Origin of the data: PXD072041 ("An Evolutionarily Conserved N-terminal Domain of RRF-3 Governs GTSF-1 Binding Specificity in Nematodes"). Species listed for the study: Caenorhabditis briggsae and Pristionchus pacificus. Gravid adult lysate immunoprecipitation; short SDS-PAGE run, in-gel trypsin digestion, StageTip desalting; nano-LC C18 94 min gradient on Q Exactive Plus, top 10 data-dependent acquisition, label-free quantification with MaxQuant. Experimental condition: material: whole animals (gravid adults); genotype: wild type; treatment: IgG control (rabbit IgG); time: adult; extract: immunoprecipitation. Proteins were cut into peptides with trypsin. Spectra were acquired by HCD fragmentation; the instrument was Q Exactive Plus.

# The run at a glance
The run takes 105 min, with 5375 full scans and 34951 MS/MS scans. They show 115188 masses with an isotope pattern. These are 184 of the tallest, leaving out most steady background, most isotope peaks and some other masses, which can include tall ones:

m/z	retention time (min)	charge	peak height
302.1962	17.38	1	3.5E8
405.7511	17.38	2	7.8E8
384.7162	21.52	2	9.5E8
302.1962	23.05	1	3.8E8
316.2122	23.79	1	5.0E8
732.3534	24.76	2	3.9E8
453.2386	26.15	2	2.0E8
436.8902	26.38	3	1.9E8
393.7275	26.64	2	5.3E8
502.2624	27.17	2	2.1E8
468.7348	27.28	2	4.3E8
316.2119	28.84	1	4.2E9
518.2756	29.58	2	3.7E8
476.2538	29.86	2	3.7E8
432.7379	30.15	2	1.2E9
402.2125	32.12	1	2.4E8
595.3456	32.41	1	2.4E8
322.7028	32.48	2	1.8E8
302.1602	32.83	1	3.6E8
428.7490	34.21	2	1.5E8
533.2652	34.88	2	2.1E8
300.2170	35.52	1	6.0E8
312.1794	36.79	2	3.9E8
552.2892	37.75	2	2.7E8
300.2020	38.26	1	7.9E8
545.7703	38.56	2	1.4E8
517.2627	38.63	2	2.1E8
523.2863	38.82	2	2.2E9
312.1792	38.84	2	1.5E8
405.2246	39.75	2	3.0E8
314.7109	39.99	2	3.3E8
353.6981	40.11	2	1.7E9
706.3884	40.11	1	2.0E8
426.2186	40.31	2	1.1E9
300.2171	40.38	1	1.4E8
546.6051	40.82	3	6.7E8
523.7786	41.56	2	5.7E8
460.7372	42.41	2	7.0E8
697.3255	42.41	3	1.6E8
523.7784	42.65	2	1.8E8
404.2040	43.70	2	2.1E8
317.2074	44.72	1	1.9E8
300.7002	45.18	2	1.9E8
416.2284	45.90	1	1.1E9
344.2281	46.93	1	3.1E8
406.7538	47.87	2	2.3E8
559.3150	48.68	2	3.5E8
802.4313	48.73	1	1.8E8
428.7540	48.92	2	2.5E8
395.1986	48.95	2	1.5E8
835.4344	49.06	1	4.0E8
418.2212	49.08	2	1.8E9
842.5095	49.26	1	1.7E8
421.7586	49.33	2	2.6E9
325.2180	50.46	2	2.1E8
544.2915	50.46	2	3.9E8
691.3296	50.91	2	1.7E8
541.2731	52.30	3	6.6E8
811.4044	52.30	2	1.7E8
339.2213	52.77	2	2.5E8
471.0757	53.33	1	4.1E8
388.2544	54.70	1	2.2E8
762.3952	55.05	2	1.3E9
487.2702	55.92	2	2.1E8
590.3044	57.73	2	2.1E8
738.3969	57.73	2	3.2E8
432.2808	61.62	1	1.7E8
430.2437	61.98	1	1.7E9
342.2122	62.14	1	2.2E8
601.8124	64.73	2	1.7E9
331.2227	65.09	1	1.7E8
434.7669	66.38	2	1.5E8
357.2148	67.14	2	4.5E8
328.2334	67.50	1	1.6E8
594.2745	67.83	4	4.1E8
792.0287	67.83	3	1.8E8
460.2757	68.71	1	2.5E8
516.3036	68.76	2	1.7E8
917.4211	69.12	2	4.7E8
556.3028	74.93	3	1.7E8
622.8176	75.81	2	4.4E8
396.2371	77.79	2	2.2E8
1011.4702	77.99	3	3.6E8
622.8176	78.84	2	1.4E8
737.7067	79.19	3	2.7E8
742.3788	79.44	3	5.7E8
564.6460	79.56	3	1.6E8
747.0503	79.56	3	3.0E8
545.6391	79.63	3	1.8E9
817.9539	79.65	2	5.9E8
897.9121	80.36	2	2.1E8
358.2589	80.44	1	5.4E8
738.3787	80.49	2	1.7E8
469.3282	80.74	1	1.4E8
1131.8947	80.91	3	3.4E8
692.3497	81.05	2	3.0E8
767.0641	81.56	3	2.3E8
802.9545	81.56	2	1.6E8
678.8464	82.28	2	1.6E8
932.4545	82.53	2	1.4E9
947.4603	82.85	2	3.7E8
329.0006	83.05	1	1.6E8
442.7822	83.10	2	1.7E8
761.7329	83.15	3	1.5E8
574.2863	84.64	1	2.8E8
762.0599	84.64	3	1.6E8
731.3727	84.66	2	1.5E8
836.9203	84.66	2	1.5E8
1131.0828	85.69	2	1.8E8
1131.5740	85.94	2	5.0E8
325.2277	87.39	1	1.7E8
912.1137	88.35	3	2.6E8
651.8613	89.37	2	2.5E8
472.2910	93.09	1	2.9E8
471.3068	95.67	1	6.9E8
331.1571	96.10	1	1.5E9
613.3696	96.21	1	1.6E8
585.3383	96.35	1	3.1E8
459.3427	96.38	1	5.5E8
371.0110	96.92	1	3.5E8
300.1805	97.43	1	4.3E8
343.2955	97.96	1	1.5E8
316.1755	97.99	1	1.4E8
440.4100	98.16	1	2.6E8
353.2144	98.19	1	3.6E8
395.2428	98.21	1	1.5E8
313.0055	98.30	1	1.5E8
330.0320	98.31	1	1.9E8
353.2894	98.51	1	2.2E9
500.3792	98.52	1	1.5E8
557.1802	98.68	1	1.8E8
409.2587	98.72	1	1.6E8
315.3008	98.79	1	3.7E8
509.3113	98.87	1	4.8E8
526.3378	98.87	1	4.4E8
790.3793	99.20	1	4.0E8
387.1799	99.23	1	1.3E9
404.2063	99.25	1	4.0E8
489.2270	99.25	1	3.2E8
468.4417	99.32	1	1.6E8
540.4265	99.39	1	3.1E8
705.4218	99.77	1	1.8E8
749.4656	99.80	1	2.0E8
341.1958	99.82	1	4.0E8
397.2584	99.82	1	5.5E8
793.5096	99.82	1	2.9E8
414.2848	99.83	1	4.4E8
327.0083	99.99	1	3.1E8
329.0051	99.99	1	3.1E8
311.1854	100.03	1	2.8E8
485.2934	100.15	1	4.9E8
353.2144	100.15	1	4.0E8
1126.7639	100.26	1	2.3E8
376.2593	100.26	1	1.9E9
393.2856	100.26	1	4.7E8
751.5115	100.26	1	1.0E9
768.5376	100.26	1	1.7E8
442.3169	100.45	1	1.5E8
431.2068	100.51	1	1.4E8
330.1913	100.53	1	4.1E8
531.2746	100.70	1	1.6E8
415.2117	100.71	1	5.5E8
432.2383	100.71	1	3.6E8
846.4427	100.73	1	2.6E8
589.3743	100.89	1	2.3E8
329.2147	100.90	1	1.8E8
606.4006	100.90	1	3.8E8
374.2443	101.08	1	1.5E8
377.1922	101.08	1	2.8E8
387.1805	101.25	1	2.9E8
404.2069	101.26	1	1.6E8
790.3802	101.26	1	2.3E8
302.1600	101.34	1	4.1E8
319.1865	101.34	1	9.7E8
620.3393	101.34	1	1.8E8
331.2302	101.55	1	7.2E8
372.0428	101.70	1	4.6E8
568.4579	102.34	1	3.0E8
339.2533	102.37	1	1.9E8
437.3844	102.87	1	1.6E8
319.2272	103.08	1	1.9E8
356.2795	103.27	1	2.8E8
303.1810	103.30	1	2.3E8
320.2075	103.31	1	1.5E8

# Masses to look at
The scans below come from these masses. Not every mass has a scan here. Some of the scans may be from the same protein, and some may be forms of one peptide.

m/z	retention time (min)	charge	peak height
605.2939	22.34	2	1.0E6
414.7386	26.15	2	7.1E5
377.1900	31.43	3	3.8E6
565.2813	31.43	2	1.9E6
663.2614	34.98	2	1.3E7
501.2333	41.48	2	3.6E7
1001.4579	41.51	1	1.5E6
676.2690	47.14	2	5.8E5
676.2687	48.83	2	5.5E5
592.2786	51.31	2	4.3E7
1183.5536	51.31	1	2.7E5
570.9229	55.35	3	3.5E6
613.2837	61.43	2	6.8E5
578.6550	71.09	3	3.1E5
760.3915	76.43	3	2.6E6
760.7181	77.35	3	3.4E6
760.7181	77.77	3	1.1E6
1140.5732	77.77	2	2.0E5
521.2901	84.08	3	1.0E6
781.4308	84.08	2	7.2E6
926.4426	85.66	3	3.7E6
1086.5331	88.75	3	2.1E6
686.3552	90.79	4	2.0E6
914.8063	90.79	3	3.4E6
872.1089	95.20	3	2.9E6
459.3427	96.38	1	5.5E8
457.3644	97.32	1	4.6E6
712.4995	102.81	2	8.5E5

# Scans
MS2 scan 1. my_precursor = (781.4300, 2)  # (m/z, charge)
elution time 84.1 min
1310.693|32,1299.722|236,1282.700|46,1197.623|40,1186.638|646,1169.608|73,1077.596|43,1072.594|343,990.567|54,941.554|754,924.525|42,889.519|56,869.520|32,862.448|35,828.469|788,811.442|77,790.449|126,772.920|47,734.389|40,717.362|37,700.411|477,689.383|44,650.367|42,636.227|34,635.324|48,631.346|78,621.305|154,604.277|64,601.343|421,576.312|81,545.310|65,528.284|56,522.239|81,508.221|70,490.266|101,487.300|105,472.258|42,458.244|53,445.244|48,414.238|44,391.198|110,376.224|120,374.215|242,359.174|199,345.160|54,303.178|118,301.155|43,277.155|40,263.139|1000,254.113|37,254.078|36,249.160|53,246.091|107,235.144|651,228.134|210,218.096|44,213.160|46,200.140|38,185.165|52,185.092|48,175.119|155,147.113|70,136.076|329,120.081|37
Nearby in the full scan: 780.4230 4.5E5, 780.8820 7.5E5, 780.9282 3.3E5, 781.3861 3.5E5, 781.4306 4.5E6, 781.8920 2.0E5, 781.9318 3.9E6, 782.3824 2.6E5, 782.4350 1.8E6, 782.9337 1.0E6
Sequences that fit:
  VYINMLQVNLAQR (99%)
Identified fragments: imm(Y) at 136.076, y1 at 175.119, int(IN-CO) at 200.140, int(NM-CO) at 218.096, int(IN) at 228.134, a2 at 235.144, int(NM) at 246.091, int(YI-CO) at 249.160, b2 at 263.139, int(YI) at 277.155, y2 at 303.178, int(INM) at 359.174, y3 at 374.215, b3 at 376.224, int(YIN) at 391.198, b4-H2O at 472.258, y4 at 487.300, b4 at 490.266, int(YINM) at 522.239, y9-NH3 2+ at 528.284, y5 at 601.343, b5-NH3 at 604.277, b5 at 621.305, y11 2+ at 650.367, y6 at 700.411, b6-NH3 at 717.362, b6 at 734.389, precursor-NH3 2+ at 772.920, y7-NH3 at 811.442, y7 at 828.469, b7 at 862.448, y8-NH3 at 924.525, y8 at 941.554, y9 at 1072.594, y10-NH3 at 1169.608, y10 at 1186.638, y11-NH3 at 1282.700, y11 at 1299.722

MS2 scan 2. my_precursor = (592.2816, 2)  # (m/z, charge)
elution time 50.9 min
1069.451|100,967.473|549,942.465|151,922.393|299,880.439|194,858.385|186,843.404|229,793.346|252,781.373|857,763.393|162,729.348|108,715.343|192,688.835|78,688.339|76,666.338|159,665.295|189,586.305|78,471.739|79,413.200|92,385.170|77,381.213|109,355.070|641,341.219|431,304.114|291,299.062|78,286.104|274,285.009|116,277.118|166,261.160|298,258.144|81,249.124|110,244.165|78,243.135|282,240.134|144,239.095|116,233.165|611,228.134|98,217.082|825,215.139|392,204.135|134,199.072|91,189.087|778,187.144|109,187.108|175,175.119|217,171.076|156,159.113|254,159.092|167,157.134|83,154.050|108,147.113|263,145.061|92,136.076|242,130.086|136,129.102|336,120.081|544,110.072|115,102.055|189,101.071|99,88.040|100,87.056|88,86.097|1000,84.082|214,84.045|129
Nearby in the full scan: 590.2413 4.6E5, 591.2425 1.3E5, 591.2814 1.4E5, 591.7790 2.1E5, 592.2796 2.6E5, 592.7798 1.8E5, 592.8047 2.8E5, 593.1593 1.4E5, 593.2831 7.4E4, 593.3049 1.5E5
Sequences that fit:
  SESVDGVESFK (90%)
Identified fragments: imm(E-H2O) at 84.045, imm(K-NH3) at 84.082, imm(D) at 88.040, imm(E) at 102.055, imm(F) at 120.081, y1-H2O at 129.102, y1-NH3 at 130.086, y1 at 147.113, a2 at 189.087, b2-H2O at 199.072, b2 at 217.082, b3-H2O at 286.104, b3 at 304.114, y3 at 381.213, b4-H2O at 385.170, y7 at 781.373, y8 at 880.439, y9 at 967.473

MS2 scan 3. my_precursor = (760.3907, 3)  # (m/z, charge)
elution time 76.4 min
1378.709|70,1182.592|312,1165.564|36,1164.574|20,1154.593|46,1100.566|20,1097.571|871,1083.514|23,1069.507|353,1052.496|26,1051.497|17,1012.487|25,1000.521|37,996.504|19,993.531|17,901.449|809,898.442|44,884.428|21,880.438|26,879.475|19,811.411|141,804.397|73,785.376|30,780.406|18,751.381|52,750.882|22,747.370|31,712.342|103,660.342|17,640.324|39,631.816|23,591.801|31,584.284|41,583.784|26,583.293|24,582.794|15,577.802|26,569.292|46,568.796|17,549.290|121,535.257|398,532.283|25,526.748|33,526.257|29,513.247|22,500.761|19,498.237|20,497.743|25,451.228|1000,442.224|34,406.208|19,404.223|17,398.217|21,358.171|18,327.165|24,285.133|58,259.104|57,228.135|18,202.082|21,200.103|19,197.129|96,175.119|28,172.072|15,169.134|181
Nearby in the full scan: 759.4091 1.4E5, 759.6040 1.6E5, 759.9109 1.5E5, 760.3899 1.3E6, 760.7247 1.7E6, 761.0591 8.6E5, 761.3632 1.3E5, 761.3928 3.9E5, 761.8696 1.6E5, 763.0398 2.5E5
Sequences that fit:
  FHLDAQVSNGLPVPGSQQSAAR (99%)
Identified fragments: int(PV-CO) at 169.134, int(NG) at 172.072, y1 at 175.119, int(PV) at 197.129, int(AQ) at 200.103, int(SN) at 202.082, int(QV) at 228.135, int(SNG) at 259.104, b2 at 285.133, int(VSNG) at 358.171, b3 at 398.217, y4 at 404.223, b7 2+ at 406.208, y9-H2O 2+ at 442.224, y9 2+ at 451.228, b9-H2O 2+ at 497.743, b9-NH3 2+ at 498.237, y10 2+ at 500.761, b4 at 513.247, b10-H2O 2+ at 526.257, b10-NH3 2+ at 526.748, y5 at 532.283, b10 2+ at 535.257, y11 2+ at 549.290, b11-H2O 2+ at 582.794, b11-NH3 2+ at 583.293, b5 at 584.284, b11 2+ at 591.801, b12-NH3 2+ at 631.816, b12 2+ at 640.324, y6 at 660.342, b6 at 712.342, y7 at 747.370, y8 at 804.397, b7 at 811.411, b8-H2O at 880.438, y9-NH3 at 884.428, b8 at 898.442, y9 at 901.449, y10 at 1000.521, b9 at 1012.487, b10-H2O at 1051.497, b10 at 1069.507, y11 at 1097.571, a11 at 1154.593, b11-H2O at 1164.574, b11-NH3 at 1165.564, b11 at 1182.592, b13 at 1378.709

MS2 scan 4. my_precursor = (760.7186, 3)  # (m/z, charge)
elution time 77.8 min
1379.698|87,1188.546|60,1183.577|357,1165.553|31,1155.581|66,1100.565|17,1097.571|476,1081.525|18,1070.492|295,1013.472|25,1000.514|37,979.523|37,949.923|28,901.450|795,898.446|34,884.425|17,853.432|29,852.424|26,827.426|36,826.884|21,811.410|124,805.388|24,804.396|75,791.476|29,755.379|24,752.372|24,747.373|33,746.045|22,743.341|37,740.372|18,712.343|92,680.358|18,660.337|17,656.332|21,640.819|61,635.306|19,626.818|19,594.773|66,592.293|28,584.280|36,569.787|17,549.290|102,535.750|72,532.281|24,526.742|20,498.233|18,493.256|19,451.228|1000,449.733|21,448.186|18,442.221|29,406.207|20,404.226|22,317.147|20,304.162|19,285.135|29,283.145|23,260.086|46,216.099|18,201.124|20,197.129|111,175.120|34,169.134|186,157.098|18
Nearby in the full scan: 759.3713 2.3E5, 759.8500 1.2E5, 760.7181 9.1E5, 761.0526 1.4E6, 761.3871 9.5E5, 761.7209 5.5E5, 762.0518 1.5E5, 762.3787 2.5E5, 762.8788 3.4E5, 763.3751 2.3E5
Against scan 3, this peptide measures about 0.98 Da heavier. Shared peaks include scan 3's y6, y7, y8, y9, y9 2+, y10, y11 and y11 2+. Moved by the same mass, divided by the ion's charge: that scan's b9 to 1013.472, b10 to 1070.492, b10 2+ to 535.750, b11 to 1183.577, b11 2+ to 592.293.
Sequences that fit:
  FHLDAQVSN[Deamidated]GLPVPGSQQSAAR (99%)
Identified fragments: int(PV-CO) at 169.134, y1 at 175.120, int(PV) at 197.129, int(SQ) at 216.099, int(SN[Deamidated]G) at 260.086, b2 at 285.135, y4 at 404.226, b7 2+ at 406.207, y9-H2O 2+ at 442.221, y9 2+ at 451.228, b9-H2O 2+ at 498.233, b10-H2O 2+ at 526.742, y5 at 532.281, b10 2+ at 535.750, y11 2+ at 549.290, b5 at 584.280, b11 2+ at 592.293, b12 2+ at 640.819, y6 at 660.337, b6 at 712.343, y7 at 747.373, y8 at 804.396, b7 at 811.410, y9-NH3 at 884.425, b8 at 898.446, y9 at 901.450, y10 at 1000.514, b9 at 1013.472, b10 at 1070.492, y11 at 1097.571, a11 at 1155.581, b11-H2O at 1165.553, b11 at 1183.577, b13 at 1379.698

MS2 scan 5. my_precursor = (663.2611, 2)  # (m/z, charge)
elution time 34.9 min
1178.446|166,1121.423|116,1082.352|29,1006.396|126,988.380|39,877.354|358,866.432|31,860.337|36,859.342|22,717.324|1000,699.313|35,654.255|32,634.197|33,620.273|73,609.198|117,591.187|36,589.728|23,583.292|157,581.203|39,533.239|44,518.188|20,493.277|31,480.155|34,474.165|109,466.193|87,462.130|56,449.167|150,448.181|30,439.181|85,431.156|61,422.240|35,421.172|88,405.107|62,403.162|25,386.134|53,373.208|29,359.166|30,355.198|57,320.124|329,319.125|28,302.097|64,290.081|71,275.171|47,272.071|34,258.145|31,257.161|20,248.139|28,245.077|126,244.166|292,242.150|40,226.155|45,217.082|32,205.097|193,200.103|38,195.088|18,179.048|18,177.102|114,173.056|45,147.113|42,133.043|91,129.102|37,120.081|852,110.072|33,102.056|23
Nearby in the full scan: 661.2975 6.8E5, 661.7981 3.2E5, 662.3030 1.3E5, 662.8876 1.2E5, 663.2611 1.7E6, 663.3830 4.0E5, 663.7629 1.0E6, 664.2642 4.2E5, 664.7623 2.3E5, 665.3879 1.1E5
Sequences that fit:
  FGDEC[Carbamidomethyl]PSC[Carbamidomethyl]EPK (99%)
Identified fragments: imm(E) at 102.056, imm(F) at 120.081, y1-H2O at 129.102, imm(C(cam)) at 133.043, y1 at 147.113, int(GD) at 173.056, a2 at 177.102, b2 at 205.097, int(DE-CO) at 217.082, y2-H2O at 226.155, y2 at 244.166, int(DE) at 245.077, int(EC[Carbamidomethyl]-H2O) at 272.071, int(EC[Carbamidomethyl]) at 290.081, int(GDE) at 302.097, b3 at 320.124, y3-H2O at 355.198, y6 2+ at 359.166, y3 at 373.208, int(DEC[Carbamidomethyl]) at 405.107, a4 at 421.172, b4-H2O at 431.156, y7 2+ at 439.181, b4 at 449.167, int(GDEC[Carbamidomethyl]) at 462.130, int(EC[Carbamidomethyl]PS) at 474.165, y4 at 533.239, a5 at 581.203, y10 2+ at 589.728, b5-H2O at 591.187, b5 at 609.198, y5 at 620.273, precursor-H2O 2+ at 654.255, y6-H2O at 699.313, y6 at 717.324, y7-H2O at 859.342, y7 at 877.354, y8-H2O at 988.380, y8 at 1006.396, b9 at 1082.352, y9 at 1121.423, y10 at 1178.446

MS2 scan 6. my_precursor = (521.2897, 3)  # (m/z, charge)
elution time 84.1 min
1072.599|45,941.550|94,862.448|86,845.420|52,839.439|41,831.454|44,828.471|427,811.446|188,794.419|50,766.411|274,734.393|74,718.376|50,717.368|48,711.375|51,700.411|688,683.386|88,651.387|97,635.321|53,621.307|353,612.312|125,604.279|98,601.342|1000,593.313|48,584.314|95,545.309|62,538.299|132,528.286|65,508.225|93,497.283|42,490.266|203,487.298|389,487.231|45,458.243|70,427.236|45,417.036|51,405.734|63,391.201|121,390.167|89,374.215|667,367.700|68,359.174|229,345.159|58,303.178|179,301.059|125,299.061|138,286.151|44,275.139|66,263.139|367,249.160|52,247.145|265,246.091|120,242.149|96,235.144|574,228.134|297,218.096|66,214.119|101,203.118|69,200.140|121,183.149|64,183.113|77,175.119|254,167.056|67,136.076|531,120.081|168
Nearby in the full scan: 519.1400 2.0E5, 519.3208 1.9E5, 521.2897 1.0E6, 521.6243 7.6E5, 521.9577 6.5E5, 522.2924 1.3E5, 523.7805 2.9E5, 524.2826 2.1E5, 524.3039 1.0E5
The same neutral mass as scan 1, in a different charge state and at about the same time. Shared peaks include scan 1's y2, y3, y4, y5, y6, y7, y8 and y9.
Sequences that fit:
  VYINMLQVNLAQR (99%)
Identified fragments: imm(Y) at 136.076, y1 at 175.119, int(IN-CO) at 200.140, int(VN) at 214.119, int(NM-CO) at 218.096, int(IN) at 228.134, a2 at 235.144, int(LQ) at 242.149, int(NM) at 246.091, b2 at 263.139, y2-NH3 at 286.151, y2 at 303.178, int(INM) at 359.174, y3 at 374.215, int(YIN) at 391.201, int(NMLQ) at 487.231, y4 at 487.298, b4 at 490.266, y9-NH3 2+ at 528.286, y5-NH3 at 584.314, a5 at 593.313, y5 at 601.342, b5-NH3 at 604.279, b5 at 621.307, y6-NH3 at 683.386, y6 at 700.411, b6-NH3 at 717.368, b6 at 734.393, y7-NH3 at 811.446, y7 at 828.471, b7-NH3 at 845.420, b7 at 862.448, y8 at 941.550, y9 at 1072.599

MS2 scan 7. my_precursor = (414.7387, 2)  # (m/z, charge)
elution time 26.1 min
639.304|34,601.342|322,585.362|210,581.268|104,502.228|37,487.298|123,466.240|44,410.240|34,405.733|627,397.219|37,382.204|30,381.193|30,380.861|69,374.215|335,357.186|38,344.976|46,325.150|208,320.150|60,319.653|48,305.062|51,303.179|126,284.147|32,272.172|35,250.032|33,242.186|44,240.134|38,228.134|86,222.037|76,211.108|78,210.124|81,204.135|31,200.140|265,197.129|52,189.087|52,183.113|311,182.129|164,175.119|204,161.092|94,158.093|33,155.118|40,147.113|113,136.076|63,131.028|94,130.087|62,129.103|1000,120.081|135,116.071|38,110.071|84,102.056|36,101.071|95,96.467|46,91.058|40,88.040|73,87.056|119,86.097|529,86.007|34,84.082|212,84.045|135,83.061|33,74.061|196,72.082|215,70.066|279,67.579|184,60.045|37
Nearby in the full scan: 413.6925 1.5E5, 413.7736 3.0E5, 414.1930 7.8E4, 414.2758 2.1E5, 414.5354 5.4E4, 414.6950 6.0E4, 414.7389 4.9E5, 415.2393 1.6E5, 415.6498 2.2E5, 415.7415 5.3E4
Relative to scan 1, this peptide measures about 733.38 Da lighter. The peaks in common include that scan's y1, y2, y3, y4 and y5.
Sequences that fit:
  QVNLAQR (98%)
Identified fragments: imm(V) at 72.082, imm(Q-NH3) at 84.045, imm(L/I) at 86.097, imm(N) at 87.056, a1 at 101.071, y1-NH3 at 158.093, y1 at 175.119, a2 at 200.140, b2-H2O at 210.124, b2-NH3 at 211.108, b2 at 228.134, y2 at 303.179, b3-NH3 at 325.150, y3-NH3 at 357.186, y3 at 374.215, precursor-H2O 2+ at 405.733, y4 at 487.298, y5 at 601.342

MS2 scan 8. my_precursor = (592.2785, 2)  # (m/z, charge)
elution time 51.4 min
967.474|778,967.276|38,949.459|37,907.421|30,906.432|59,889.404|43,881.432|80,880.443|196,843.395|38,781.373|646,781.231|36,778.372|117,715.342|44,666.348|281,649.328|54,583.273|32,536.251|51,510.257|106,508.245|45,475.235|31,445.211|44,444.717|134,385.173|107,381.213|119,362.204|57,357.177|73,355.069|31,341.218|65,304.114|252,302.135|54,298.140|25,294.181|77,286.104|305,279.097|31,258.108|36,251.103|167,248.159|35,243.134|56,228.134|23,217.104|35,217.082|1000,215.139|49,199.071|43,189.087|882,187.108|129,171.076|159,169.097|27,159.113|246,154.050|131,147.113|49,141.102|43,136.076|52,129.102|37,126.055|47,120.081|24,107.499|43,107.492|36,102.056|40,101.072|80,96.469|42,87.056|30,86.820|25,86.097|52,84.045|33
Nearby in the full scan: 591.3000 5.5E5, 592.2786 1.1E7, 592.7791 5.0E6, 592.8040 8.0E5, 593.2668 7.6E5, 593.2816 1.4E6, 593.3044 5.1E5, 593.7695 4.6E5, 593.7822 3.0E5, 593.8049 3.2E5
The same precursor as scan 2 and at about the same time. Recurring here: scan 2's b2, b3, y1, y3, y7, y8 and y9.
Sequences that fit:
  SESVDGVESFK (99%)
Identified fragments: imm(E-H2O) at 84.045, imm(E) at 102.056, imm(F) at 120.081, y1-H2O at 129.102, y1 at 147.113, int(SV-CO) at 159.113, int(SV-H2O) at 169.097, int(SV) at 187.108, a2 at 189.087, b2-H2O at 199.071, b2 at 217.082, b3-H2O at 286.104, y2 at 294.181, int(SVD) at 302.135, b3 at 304.114, y3 at 381.213, b4-H2O at 385.173, y9-H2O 2+ at 475.235, y4 at 510.257, precursor-H2O 2+ at 583.273, y6 at 666.348, y7 at 781.373, y8 at 880.443, y9-H2O at 949.459, y9 at 967.474

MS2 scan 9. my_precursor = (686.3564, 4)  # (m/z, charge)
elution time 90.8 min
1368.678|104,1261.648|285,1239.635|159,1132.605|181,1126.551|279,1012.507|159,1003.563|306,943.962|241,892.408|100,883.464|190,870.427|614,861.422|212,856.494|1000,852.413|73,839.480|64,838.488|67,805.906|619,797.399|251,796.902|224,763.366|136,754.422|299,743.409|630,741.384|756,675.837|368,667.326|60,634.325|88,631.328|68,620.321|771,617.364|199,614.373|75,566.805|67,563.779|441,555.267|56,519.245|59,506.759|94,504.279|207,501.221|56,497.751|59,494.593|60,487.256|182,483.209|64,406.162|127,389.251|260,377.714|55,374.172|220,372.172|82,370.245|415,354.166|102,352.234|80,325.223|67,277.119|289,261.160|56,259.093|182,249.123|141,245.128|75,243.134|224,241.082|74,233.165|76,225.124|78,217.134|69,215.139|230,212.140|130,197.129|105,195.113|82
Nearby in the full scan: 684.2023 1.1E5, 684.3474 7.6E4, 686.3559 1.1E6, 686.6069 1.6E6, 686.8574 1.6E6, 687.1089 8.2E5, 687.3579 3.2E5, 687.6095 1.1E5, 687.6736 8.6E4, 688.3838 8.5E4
Sequences that fit:
  KIQPFELFEEIELNEEHLDTLR (99%)
Identified fragments: int(TL-H2O) at 197.129, int(TL) at 215.139, int(PF-CO) at 217.134, int(EL-H2O) at 225.124, int(LF-CO) at 233.165, int(EE-H2O) at 241.082, int(EL) at 243.134, int(PF) at 245.128, int(FE-CO) at 249.123, int(EE) at 259.093, int(LF) at 261.160, int(FE) at 277.119, b3-H2O at 352.234, b3 at 370.245, int(PFE) at 374.172, y6 2+ at 377.714, y3 at 389.251, int(FEE) at 406.162, y4-NH3 at 487.256, y12 3+ at 494.593, y8-H2O 2+ at 497.751, int(EEIE) at 501.221, y4 at 504.279, y8 2+ at 506.759, int(ELFE) at 519.245, y9-NH3 2+ at 555.267, y9 2+ at 563.779, b9 2+ at 566.805, b5 at 614.373, y5 at 617.364, y10 2+ at 620.321, b10 2+ at 631.328, int(PFELF) at 634.325, y11-H2O 2+ at 675.837, y12 2+ at 741.384, b6 at 743.409, y6 at 754.422, int(PFELFE) at 763.366, y13-H2O 2+ at 796.902, y13-NH3 2+ at 797.399, y13 2+ at 805.906, b7-H2O at 838.488, b7 at 856.494, y14-H2O 2+ at 861.422, y14 2+ at 870.427, y7 at 883.464, y15 2+ at 943.962, b8 at 1003.563, y8 at 1012.507, y9 at 1126.551, b9 at 1132.605, y10 at 1239.635, b10 at 1261.648, y11 at 1368.678

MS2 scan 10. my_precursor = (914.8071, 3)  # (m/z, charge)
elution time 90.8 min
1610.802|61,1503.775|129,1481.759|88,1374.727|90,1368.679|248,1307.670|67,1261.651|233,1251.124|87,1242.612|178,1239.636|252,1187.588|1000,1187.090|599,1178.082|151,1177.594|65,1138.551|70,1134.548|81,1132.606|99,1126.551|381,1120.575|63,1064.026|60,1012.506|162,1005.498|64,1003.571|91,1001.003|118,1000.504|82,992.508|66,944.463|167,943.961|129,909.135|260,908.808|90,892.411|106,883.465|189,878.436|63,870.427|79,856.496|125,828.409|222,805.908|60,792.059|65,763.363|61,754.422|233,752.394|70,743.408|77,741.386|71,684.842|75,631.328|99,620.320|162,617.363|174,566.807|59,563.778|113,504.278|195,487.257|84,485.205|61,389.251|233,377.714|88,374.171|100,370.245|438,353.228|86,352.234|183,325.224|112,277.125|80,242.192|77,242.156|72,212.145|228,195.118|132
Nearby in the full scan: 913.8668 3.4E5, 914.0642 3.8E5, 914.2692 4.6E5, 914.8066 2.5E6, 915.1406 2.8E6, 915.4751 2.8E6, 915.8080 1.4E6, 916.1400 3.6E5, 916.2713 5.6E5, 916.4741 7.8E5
Same neutral mass as scan 9, at another charge and at about the same time. Shared peaks include that scan's y9 2+, y10, y10 2+, y11, y12 2+, y13 2+, y14 2+ and y15 2+.
Sequences that fit:
  KIQPFELFEEIELNEEHLDTLR (99%)
Identified fragments: b3-H2O at 352.234, b3 at 370.245, int(PFE) at 374.171, y6 2+ at 377.714, y3 at 389.251, y4-NH3 at 487.257, y4 at 504.278, y9 2+ at 563.778, b9 2+ at 566.807, y5 at 617.363, y10 2+ at 620.320, b10 2+ at 631.328, y11 2+ at 684.842, y12 2+ at 741.386, b6 at 743.408, b12 2+ at 752.394, y6 at 754.422, int(PFELFE) at 763.363, y13 2+ at 805.908, b7 at 856.496, y14 2+ at 870.427, y7 at 883.465, precursor-H2O 3+ at 908.808, precursor-NH3 3+ at 909.135, y15 2+ at 943.961, y15 2+ 13C at 944.463, y16 2+ at 1000.504, y16 2+ 13C at 1001.003, b8 at 1003.571, y8 at 1012.506, y9 at 1126.551, b9 at 1132.606, y18 2+ at 1138.551, b19 2+ at 1177.594, y19-H2O 2+ at 1178.082, y19 2+ at 1187.090, y19 2+ 13C at 1187.588, y10 at 1239.636, y20-NH3 2+ at 1242.612, y20 2+ at 1251.124, b10 at 1261.651, y11 at 1368.679, b11 at 1374.727, y12 at 1481.759, b12 at 1503.775, y13 at 1610.802

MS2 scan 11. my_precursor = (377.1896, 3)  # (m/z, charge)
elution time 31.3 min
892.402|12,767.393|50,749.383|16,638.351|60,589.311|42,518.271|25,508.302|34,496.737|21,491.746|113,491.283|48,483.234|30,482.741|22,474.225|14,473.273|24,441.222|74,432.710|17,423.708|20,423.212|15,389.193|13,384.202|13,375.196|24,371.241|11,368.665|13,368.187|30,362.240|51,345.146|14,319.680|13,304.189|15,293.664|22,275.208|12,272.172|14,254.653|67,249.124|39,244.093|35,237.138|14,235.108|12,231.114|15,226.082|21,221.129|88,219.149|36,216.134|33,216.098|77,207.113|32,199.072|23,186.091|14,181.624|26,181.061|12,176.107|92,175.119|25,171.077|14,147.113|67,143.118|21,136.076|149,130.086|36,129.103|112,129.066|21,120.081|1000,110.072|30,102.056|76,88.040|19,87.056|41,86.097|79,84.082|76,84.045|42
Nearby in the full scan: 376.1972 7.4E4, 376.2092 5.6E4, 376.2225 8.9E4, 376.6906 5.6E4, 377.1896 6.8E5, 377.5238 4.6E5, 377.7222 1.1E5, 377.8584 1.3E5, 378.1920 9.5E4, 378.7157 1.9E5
Sequences that fit:
  FTNEFESKK (99%)
Identified fragments: imm(E-H2O) at 84.045, imm(K-NH3) at 84.082, imm(N) at 87.056, imm(E) at 102.056, imm(F) at 120.081, y1-H2O at 129.103, y1-NH3 at 130.086, y1 at 147.113, y3 2+ at 181.624, int(TN) at 216.098, int(SK) at 216.134, a2 at 221.129, int(NE-H2O) at 226.082, b2-H2O at 231.114, y4-H2O 2+ at 237.138, int(NE) at 244.093, b2 at 249.124, y2 at 275.208, y5 2+ at 319.680, y3 at 362.240, y6-H2O 2+ at 375.196, y6 2+ at 384.202, y7-NH3 2+ at 432.710, y7 2+ at 441.222, y4-H2O at 473.273, y8-H2O 2+ at 482.741, y8-NH3 2+ at 483.234, y4 at 491.283, y8 2+ at 491.746, y5 at 638.351, y6-H2O at 749.383, y6 at 767.393

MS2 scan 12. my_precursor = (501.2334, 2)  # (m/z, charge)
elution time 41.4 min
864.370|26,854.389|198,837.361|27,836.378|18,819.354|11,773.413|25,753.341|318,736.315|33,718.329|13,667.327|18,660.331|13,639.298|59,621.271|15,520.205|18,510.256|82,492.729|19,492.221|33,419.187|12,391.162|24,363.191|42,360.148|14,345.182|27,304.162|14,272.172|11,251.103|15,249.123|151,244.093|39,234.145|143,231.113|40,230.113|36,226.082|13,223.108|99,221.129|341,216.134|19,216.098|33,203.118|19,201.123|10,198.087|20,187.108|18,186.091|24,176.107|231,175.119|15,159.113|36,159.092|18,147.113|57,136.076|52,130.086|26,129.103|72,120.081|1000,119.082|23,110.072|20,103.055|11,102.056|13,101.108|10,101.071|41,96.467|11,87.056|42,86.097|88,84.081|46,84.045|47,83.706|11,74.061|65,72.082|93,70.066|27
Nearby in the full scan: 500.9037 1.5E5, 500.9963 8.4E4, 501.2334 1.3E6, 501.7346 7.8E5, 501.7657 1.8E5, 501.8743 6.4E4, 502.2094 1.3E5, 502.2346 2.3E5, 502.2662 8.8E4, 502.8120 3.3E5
Compared with scan 11, the neutral mass is about 128.09 Da lighter. Shared peaks include scan 11's b2 and y1. Moved by the same mass: scan 11's y3 to 234.145 (y2 here), y4 to 363.191 (y3 here), y5 to 510.256 (y4 here), y6 to 639.298 (y5 here).
Sequences that fit:
  FTNEFESK (99%)
Identified fragments: imm(T) at 74.061, imm(E-H2O) at 84.045, imm(K-NH3) at 84.081, imm(N) at 87.056, imm(K) at 101.108, imm(E) at 102.056, imm(F) at 120.081, y1-H2O at 129.103, y1-NH3 at 130.086, y1 at 147.113, int(TN-H2O) at 198.087, int(TN) at 216.098, y2-H2O at 216.134, a2 at 221.129, int(NE-H2O) at 226.082, b2-H2O at 231.113, y2 at 234.145, int(NE) at 244.093, b2 at 249.123, y3 at 363.191, int(NEF) at 391.162, y7-NH3 2+ at 419.187, y4 at 510.256, int(NEFE) at 520.205, b5-H2O at 621.271, y5 at 639.298, y6-NH3 at 736.315, y6 at 753.341, y7-H2O at 836.378, y7-NH3 at 837.361, y7 at 854.389

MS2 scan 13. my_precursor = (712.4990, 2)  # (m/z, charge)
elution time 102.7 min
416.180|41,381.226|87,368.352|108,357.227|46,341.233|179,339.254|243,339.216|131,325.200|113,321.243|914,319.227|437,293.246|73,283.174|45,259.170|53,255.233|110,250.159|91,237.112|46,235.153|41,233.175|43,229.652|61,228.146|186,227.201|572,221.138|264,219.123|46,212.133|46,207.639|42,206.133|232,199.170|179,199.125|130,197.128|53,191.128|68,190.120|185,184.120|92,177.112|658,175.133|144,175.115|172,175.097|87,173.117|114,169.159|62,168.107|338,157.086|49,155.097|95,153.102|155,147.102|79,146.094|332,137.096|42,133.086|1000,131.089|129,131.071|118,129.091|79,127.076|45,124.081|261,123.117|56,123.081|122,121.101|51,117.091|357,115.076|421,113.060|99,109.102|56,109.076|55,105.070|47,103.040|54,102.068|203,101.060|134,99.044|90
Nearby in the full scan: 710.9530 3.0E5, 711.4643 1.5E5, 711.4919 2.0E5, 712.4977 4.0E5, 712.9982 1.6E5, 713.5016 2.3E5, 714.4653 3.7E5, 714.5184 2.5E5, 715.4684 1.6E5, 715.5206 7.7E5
Sequences that fit: unassigned

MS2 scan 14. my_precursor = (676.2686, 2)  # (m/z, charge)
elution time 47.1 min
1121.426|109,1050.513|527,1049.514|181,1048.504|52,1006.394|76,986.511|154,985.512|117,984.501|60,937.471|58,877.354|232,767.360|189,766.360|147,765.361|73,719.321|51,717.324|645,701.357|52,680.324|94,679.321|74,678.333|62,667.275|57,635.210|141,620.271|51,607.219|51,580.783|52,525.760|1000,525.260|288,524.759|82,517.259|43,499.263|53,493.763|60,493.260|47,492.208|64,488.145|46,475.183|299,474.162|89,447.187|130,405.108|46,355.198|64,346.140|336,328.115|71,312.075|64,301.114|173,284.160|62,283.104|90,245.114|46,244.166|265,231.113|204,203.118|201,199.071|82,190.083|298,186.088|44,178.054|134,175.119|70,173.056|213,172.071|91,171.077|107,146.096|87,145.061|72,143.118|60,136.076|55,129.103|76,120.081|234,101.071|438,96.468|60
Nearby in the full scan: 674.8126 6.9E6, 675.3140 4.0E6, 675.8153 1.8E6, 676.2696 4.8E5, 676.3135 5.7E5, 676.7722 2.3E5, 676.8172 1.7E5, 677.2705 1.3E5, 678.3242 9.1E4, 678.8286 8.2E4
Against scan 5, this peptide measures about 26.01 Da heavier. Recurring here: that scan's y2, y5, y6, y7, y8 and y9. Moved by the same mass: scan 5's b2 to 231.113, b3 to 346.140, b4 to 475.183, b5 to 635.210.
Sequences that fit:
  [Delta:H(2)C(2)]-FGDEC[Carbamidomethyl]PSC[Carbamidomethyl]EPK (85%)
Identified fragments: imm(F) at 120.081, y1-H2O at 129.103, a1 at 146.096, a2 at 203.118, b2 at 231.113, y2 at 244.166, b3 at 346.140, y3-H2O at 355.198, int(DEC[Carbamidomethyl]) at 405.108, a4 at 447.187, int(EC[Carbamidomethyl]PS) at 474.162, b4 at 475.183, a5 at 607.219, y5 at 620.271, b5 at 635.210, y6 at 717.324, y7 at 877.354, y8 at 1006.394, y9 at 1121.426

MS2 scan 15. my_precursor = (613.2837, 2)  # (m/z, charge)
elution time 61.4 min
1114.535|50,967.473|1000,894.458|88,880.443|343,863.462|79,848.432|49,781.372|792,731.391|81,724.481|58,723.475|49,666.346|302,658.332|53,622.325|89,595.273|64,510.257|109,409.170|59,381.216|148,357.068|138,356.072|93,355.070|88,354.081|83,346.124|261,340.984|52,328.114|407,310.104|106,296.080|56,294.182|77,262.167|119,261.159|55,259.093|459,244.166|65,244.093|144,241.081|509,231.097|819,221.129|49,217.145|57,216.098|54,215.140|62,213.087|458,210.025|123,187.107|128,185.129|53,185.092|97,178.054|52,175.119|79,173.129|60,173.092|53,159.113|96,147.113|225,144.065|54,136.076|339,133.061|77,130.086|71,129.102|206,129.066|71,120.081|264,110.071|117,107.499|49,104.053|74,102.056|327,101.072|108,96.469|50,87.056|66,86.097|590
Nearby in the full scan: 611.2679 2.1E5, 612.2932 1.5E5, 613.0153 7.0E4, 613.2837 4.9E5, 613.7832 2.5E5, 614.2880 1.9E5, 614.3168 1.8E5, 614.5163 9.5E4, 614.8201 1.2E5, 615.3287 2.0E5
Relative to scan 2, this peptide measures about 42.00 Da heavier. Shared peaks include scan 2's y1, y3, y7, y8 and y9. Moved by the same mass: that scan's b2 to 259.093, b3 to 346.124.
Sequences that fit:
  [Acetyl]-SESVDGVESFK (85%)
Identified fragments: a1 at 102.056, imm(F) at 120.081, y1-H2O at 129.102, y1-NH3 at 130.086, y1 at 147.113, int(SV-CO) at 159.113, int(SV) at 187.107, a2 at 231.097, b2-H2O at 241.081, b2 at 259.093, y2 at 294.182, b3-H2O at 328.114, b3 at 346.124, y3 at 381.216, y4 at 510.257, y6 at 666.346, y7 at 781.372, y8 at 880.443, y9 at 967.473

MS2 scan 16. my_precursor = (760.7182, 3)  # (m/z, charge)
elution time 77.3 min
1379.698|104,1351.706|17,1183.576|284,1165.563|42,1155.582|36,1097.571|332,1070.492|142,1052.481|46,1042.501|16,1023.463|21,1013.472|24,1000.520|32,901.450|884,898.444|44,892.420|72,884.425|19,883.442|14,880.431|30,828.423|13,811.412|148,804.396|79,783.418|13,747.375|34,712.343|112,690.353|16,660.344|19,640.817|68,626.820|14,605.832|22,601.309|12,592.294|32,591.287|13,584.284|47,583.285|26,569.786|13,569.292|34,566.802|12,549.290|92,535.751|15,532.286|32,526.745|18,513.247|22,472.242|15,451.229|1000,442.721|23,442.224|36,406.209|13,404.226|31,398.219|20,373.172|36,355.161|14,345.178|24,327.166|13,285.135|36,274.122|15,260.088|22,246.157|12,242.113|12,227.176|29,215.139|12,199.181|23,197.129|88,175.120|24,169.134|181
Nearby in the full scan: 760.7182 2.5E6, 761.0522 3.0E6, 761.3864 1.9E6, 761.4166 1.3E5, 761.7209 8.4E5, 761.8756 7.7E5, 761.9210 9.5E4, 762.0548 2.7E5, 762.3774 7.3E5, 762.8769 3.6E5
The same precursor as scan 4 and at about the same time. The peaks in common include that scan's y6, y7, y8, y9, y9 2+, y10, y11 and y11 2+.
Sequences that fit:
  FHLDAQVSN[Deamidated]GLPVPGSQQSAAR (99%)
Identified fragments: int(PV-CO) at 169.134, y1 at 175.120, int(PV) at 197.129, int(PGS) at 242.113, y2 at 246.157, int(SN[Deamidated]G) at 260.088, b2 at 285.135, int(SN[Deamidated]GL) at 373.172, b3 at 398.219, y4 at 404.226, b7 2+ at 406.209, y9-H2O 2+ at 442.224, y9 2+ at 451.229, b4 at 513.247, b10-H2O 2+ at 526.745, y5 at 532.286, b10 2+ at 535.751, y11 2+ at 549.290, b11-H2O 2+ at 583.285, b5 at 584.284, b11 2+ at 592.294, y12 2+ at 605.832, b12 2+ at 640.817, y6 at 660.344, b13 2+ at 690.353, b6 at 712.343, y7 at 747.375, a7 at 783.418, y8 at 804.396, b7 at 811.412, b8-H2O at 880.431, y9-H2O at 883.442, y9-NH3 at 884.425, b8 at 898.444, y9 at 901.450, y10 at 1000.520, b9 at 1013.472, a10 at 1042.501, b10-H2O at 1052.481, b10 at 1070.492, y11 at 1097.571, a11 at 1155.582, b11-H2O at 1165.563, b11 at 1183.576, a13 at 1351.706, b13 at 1379.698

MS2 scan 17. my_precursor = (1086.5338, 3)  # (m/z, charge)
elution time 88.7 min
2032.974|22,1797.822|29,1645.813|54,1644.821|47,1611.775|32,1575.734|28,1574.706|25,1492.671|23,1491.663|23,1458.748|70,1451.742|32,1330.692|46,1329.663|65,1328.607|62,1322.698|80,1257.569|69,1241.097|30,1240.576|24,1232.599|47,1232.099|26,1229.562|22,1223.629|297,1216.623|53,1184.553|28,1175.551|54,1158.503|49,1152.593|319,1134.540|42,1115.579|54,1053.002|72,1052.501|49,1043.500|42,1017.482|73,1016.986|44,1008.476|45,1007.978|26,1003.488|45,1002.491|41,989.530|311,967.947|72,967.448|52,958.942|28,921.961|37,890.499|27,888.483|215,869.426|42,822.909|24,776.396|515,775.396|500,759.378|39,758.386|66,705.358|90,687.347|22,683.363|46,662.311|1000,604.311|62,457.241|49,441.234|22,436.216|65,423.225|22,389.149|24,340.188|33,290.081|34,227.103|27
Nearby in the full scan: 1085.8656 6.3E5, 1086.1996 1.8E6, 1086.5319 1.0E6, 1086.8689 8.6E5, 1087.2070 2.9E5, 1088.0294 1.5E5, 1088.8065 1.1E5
Sequences that fit:
  KDNVFTAPELTLEGEC[Carbamidomethyl]EVAYTILPESSSR isolated at M+2 (99%)
Identified fragments: b2-NH3 at 227.103, int(EC[Carbamidomethyl]) at 290.081, int(PEL) at 340.188, int(C[Carbamidomethyl]EV) at 389.149, y4 at 436.216, int(PELT) at 441.234, b4 at 457.241, b5 at 604.311, y6 at 662.311, int(PELTLE) at 683.363, b6-H2O at 687.347, b6 at 705.358, b14 2+ at 758.386, y7 at 775.396, b7 at 776.396, b15 2+ at 822.909, y8 at 888.483, b17-NH3 2+ at 958.942, b17 2+ at 967.448, b17 2+ 13C at 967.947, y9 at 989.530, b9 at 1002.491, b9 13C at 1003.488, b18-H2O 2+ at 1007.978, b18-NH3 2+ at 1008.476, b18 2+ at 1016.986, b18 2+ 13C at 1017.482, b19-H2O 2+ at 1043.500, b19 2+ at 1052.501, b19 2+ 13C at 1053.002, b10 at 1115.579, y10 at 1152.593, b21-H2O 2+ at 1175.551, b21 2+ at 1184.553, b11 at 1216.623, y11 at 1223.629, b22-H2O 2+ at 1232.099, b22-H2O 2+ 13C at 1232.599, b22 2+ at 1241.097, y12 at 1322.698, y13 at 1451.742, b13 at 1458.748, y14 at 1611.775, b15 at 1644.821, b15 13C at 1645.813, y16 at 1797.822, b18 at 2032.974

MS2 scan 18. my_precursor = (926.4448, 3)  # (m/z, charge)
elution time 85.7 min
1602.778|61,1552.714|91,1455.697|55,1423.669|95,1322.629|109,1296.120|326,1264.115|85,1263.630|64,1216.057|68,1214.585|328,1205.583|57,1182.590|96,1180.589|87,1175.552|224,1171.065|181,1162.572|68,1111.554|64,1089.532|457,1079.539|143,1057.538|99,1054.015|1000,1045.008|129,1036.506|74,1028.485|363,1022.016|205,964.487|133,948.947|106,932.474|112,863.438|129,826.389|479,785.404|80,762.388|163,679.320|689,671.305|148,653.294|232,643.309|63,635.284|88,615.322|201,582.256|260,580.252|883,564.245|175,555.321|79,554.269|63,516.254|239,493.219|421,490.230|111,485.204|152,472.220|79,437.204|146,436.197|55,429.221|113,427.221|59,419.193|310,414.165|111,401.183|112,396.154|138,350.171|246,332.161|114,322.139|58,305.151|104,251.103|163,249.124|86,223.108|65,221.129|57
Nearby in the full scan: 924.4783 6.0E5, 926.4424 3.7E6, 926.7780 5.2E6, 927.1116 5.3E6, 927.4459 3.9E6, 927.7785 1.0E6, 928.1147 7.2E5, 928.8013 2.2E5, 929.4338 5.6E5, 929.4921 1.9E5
Sequences that fit:
  SVYSYAPISEKETFFTTFVSGNM[Oxidation]R (99%)
Identified fragments: int(TF-CO) at 221.129, int(YS-CO) at 223.108, int(TF) at 249.124, int(YS) at 251.103, int(SYA) at 322.139, b3-H2O at 332.161, b3 at 350.171, int(YSY-H2O) at 396.154, int(YSY) at 414.165, b4-H2O at 419.193, int(PISE) at 427.221, y4-CH4SO at 429.221, y3 at 436.197, b4 at 437.204, int(YSYA) at 485.204, y4 at 493.219, y5-CH4SO at 516.254, y5 at 580.252, b5-H2O at 582.256, y6-CH4SO at 615.322, a6 at 643.309, b6-H2O at 653.294, b6 at 671.305, y6 at 679.320, y7-CH4SO at 762.388, y7 at 826.389, b8-H2O at 863.438, y16 2+ at 948.947, y9-CH4SO at 964.487, y18-CH4SO 2+ at 1022.016, y9 at 1028.485, y18-H2O 2+ at 1045.008, y18 2+ at 1054.015, y19-CH4SO 2+ at 1057.538, y19 2+ at 1089.532, y10-CH4SO at 1111.554, b21-H2O 2+ at 1162.572, y20 2+ at 1171.065, y10 at 1175.552, y21-H2O 2+ at 1205.583, y21 2+ at 1214.585, y22-CH4SO 2+ at 1264.115, y22 2+ at 1296.120, y11 at 1322.629, y12 at 1423.669, b13 at 1455.697, y13 at 1552.714, b14 at 1602.778

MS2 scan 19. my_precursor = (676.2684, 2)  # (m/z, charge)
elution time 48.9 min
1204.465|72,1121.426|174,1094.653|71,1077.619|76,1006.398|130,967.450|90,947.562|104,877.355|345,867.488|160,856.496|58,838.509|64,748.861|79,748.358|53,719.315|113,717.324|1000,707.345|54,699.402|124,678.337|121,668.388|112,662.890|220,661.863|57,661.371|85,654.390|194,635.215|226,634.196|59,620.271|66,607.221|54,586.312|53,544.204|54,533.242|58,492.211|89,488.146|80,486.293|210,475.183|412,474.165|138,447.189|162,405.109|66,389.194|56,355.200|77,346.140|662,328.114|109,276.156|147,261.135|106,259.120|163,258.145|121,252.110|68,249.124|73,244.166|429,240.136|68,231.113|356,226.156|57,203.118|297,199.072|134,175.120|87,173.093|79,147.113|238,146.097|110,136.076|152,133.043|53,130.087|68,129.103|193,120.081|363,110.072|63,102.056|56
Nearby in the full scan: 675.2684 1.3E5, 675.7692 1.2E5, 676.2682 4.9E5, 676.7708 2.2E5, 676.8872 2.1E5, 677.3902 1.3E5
The same precursor as scan 14, but 2 min later. The peaks in common include scan 14's b4, b5, y2, y5, y6, y7, y8 and y9.
Sequences that fit:
  [Delta:H(2)C(2)]-FGDEC[Carbamidomethyl]PSC[Carbamidomethyl]EPK (85%)
Identified fragments: imm(E) at 102.056, imm(F) at 120.081, y1-H2O at 129.103, y1-NH3 at 130.087, imm(C(cam)) at 133.043, a1 at 146.097, y1 at 147.113, a2 at 203.118, y2-H2O at 226.156, b2 at 231.113, y2 at 244.166, b3 at 346.140, y3-H2O at 355.200, int(DEC[Carbamidomethyl]) at 405.109, a4 at 447.189, int(EC[Carbamidomethyl]PS) at 474.165, b4 at 475.183, y4 at 533.242, a5 at 607.221, y5 at 620.271, b5 at 635.215, y6 at 717.324, y7 at 877.355, y8 at 1006.398, y9 at 1121.426

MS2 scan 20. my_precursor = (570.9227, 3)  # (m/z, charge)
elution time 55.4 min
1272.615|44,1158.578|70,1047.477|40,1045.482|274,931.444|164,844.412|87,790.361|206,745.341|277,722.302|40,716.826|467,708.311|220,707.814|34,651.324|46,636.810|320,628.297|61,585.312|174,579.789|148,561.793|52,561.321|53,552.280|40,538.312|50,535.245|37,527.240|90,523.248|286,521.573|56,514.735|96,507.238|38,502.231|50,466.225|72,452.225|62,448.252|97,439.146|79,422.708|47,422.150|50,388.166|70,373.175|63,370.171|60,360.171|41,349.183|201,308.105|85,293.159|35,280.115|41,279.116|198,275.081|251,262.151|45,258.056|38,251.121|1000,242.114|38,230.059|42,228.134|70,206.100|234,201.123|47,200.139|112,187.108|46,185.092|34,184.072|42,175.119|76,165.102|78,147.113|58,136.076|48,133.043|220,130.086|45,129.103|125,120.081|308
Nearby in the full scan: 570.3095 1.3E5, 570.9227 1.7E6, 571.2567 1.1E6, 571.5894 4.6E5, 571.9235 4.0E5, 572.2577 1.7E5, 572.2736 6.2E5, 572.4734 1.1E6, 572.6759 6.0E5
Sequences that fit: none found

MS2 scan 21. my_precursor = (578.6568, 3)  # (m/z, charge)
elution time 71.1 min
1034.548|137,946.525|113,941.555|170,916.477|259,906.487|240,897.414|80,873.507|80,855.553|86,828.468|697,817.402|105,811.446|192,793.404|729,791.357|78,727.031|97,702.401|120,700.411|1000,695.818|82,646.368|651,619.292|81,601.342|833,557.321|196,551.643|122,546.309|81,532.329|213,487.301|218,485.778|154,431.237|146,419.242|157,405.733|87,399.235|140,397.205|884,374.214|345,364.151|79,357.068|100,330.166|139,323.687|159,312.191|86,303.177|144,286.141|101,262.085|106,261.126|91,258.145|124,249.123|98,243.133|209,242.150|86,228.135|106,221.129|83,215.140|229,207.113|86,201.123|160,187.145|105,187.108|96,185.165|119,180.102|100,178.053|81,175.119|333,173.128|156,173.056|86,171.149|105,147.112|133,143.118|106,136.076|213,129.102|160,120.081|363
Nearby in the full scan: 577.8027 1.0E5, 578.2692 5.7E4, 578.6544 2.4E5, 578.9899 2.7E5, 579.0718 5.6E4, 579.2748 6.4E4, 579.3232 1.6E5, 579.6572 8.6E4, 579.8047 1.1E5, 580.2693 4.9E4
Against scan 6, the neutral mass is about 172.10 Da heavier. Recurring here: that scan's y1, y2, y3, y4, y5, y6, y7 and y8. Moved by the same mass: that scan's b5 to 793.404 (b6 here), b6 to 906.487 (b7 here), b7 to 1034.548 (b8 here).
Sequences that fit:
  RVYINM[Oxidation]LQVNLAQR (99%)
Identified fragments: imm(Y) at 136.076, y1 at 175.119, int(IN) at 228.135, int(LQ) at 242.150, int(M[Oxidation]L) at 261.126, int(NM[Oxidation]) at 262.085, y2 at 303.177, b5 2+ at 323.687, y3 at 374.214, b6 2+ at 397.205, b3 at 419.242, y4 at 487.301, b4 at 532.329, precursor-CH4SO 3+ at 557.321, y5 at 601.342, b5 at 646.368, y6 at 700.411, b6 at 793.404, y7-NH3 at 811.446, y7 at 828.468, b7 at 906.487, y8 at 941.555, b8 at 1034.548

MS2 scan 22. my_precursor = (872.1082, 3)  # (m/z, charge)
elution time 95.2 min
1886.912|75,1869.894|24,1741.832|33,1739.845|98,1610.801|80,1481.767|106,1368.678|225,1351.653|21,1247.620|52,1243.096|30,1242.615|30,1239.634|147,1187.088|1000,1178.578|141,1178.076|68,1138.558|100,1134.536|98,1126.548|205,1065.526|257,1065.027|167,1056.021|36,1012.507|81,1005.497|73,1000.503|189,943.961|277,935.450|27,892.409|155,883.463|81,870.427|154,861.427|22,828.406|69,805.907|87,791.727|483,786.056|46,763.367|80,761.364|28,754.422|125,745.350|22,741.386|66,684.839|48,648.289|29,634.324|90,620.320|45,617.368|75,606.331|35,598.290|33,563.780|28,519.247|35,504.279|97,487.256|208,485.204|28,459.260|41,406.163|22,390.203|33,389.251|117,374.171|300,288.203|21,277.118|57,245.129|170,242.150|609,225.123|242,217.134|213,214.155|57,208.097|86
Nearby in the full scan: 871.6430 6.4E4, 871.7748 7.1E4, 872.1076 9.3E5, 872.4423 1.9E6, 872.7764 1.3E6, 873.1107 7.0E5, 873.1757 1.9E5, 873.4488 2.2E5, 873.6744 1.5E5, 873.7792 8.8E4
Relative to scan 9, the neutral mass is about 128.09 Da lighter. The peaks in common include scan 9's y9 2+, y10, y10 2+, y11, y12 2+, y13 2+, y14 2+ and y15 2+. Shifted by that mass: that scan's b3 to 242.150 (b2 here).
Sequences that fit:
  IQPFELFEEIELNEEHLDTLR (99%)
Identified fragments: a2 at 214.155, int(PF-CO) at 217.134, b2-NH3 at 225.123, b2 at 242.150, int(PF) at 245.129, int(FE) at 277.118, y2 at 288.203, int(PFE) at 374.171, y3 at 389.251, int(FEL) at 390.203, int(FEE) at 406.163, y4-NH3 at 487.256, y4 at 504.279, int(ELFE) at 519.247, y9 2+ at 563.780, b5-NH3 at 598.290, y5 at 617.368, y10 2+ at 620.320, int(PFELF) at 634.324, y11 2+ at 684.839, y12 2+ at 741.386, y6 at 754.422, int(PFELFE) at 763.367, y19 3+ at 791.727, y13 2+ at 805.907, y14-H2O 2+ at 861.427, y14 2+ at 870.427, y7 at 883.463, y15-NH3 2+ at 935.450, y15 2+ at 943.961, y16 2+ at 1000.503, y8 at 1012.507, b17 2+ at 1056.021, y17 2+ at 1065.027, y17 2+ 13C at 1065.526, y9 at 1126.548, y18 2+ at 1138.558, y19-H2O 2+ at 1178.076, y19-NH3 2+ at 1178.578, y19 2+ at 1187.088, y10 at 1239.634, y11-NH3 at 1351.653, y11 at 1368.678, y12 at 1481.767, y13 at 1610.801, y14 at 1739.845, y15-NH3 at 1869.894, y15 at 1886.912

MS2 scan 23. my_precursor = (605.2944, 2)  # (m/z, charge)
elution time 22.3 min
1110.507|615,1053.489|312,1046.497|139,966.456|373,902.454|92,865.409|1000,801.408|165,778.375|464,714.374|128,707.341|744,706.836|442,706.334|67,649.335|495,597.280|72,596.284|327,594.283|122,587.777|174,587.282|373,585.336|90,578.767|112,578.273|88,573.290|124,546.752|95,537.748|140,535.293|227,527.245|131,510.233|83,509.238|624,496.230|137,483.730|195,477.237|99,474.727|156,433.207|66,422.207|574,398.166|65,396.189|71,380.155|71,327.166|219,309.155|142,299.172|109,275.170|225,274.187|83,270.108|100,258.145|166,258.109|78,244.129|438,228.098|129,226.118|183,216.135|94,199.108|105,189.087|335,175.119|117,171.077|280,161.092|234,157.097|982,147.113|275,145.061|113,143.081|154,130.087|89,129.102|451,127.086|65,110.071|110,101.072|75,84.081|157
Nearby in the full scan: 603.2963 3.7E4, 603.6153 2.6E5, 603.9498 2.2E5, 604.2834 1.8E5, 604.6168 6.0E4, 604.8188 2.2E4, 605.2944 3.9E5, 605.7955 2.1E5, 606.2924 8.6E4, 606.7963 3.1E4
Sequences that fit:
  VGSTSENIM[Oxidation]QK (99%)
Identified fragments: imm(K-NH3) at 84.081, imm(Q) at 101.072, a2 at 129.102, y1-NH3 at 130.087, int(GS) at 145.061, y1 at 147.113, b2 at 157.097, int(ST-CO) at 161.092, int(ST-H2O) at 171.077, int(ST) at 189.087, a3 at 216.135, b3-H2O at 226.118, b3 at 244.129, y2-NH3 at 258.145, y2 at 275.170, b4-H2O at 327.166, y3 at 422.207, y7 2+ at 433.207, y8-H2O 2+ at 474.727, y8 2+ at 483.730, y9 2+ at 527.245, y4 at 535.293, y10-H2O 2+ at 546.752, precursor-CH4SO 2+ at 573.290, y5-CH4SO at 585.336, precursor-H2O 2+ at 596.284, y5 at 649.335, y6-CH4SO at 714.374, y6 at 778.375, y7-CH4SO at 801.408, y7 at 865.409, y8-CH4SO at 902.454, y8 at 966.456, y9 at 1053.489, y10 at 1110.507

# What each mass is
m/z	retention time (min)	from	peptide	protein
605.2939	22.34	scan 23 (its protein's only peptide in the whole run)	VGSTSENIM[Oxidation]QK	RNA helicase (A0AAE9DCV7) (rests on one peptide)
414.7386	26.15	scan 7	QVNLAQR	Uncharacterized protein (A0A454XUG5)
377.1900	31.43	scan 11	FTNEFESKK	Uncharacterized protein (A0A454XUG5)
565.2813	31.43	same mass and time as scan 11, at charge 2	FTNEFESKK	Uncharacterized protein (A0A454XUG5)
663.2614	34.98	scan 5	FGDEC[Carbamidomethyl]PSC[Carbamidomethyl]EPK	Uncharacterized protein (A0A454XUG5)
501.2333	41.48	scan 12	FTNEFESK	Uncharacterized protein (A0A454XUG5)
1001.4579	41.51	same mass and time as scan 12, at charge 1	FTNEFESK	Uncharacterized protein (A0A454XUG5)
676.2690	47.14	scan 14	[Delta:H(2)C(2)]-FGDEC[Carbamidomethyl]PSC[Carbamidomethyl]EPK	Uncharacterized protein (A0A454XUG5)
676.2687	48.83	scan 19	[Delta:H(2)C(2)]-FGDEC[Carbamidomethyl]PSC[Carbamidomethyl]EPK	Uncharacterized protein (A0A454XUG5)
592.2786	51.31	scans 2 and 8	SESVDGVESFK	Uncharacterized protein (A0A454XUG5)
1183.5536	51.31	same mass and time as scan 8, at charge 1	SESVDGVESFK	Uncharacterized protein (A0A454XUG5)
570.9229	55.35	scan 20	no label	-
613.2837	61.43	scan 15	[Acetyl]-SESVDGVESFK	Uncharacterized protein (A0A454XUG5)
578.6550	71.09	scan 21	RVYINM[Oxidation]LQVNLAQR	Uncharacterized protein (A0A454XUG5)
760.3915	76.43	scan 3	FHLDAQVSNGLPVPGSQQSAAR	Uncharacterized protein (A0A454XUG5)
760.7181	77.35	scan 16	FHLDAQVSN[Deamidated]GLPVPGSQQSAAR	Uncharacterized protein (A0A454XUG5)
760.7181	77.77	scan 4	FHLDAQVSN[Deamidated]GLPVPGSQQSAAR	Uncharacterized protein (A0A454XUG5)
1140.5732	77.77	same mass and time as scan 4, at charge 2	FHLDAQVSN[Deamidated]GLPVPGSQQSAAR	Uncharacterized protein (A0A454XUG5)
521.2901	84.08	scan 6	VYINMLQVNLAQR	Uncharacterized protein (A0A454XUG5)
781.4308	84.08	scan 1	VYINMLQVNLAQR	Uncharacterized protein (A0A454XUG5)
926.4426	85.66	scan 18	SVYSYAPISEKETFFTTFVSGNM[Oxidation]R	Uncharacterized protein (A0A454XUG5)
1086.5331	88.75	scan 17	KDNVFTAPELTLEGEC[Carbamidomethyl]EVAYTILPESSSR isolated at M+2	Uncharacterized protein (A0A454XUG5)
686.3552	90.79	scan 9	KIQPFELFEEIELNEEHLDTLR	Uncharacterized protein (A0A454XUG5)
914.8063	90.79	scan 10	KIQPFELFEEIELNEEHLDTLR	Uncharacterized protein (A0A454XUG5)
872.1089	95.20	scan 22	IQPFELFEEIELNEEHLDTLR	Uncharacterized protein (A0A454XUG5)
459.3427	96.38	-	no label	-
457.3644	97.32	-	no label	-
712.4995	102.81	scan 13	no label	-

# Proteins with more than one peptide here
- Scans 1, 2, 3, 4, 5, 6, 7, 8, 9, 10, 11, 12, 14, 15, 16, 17, 18, 19, 21 and 22: 12 peptides of Uncharacterized protein (WBGene00111438, A0A454XUG5, Pristionchus pacificus). These scans cover residues 28-38, 45-66, 103-124, 154-167, 174-210, 239-249 and 283-306 of its 1709 residues.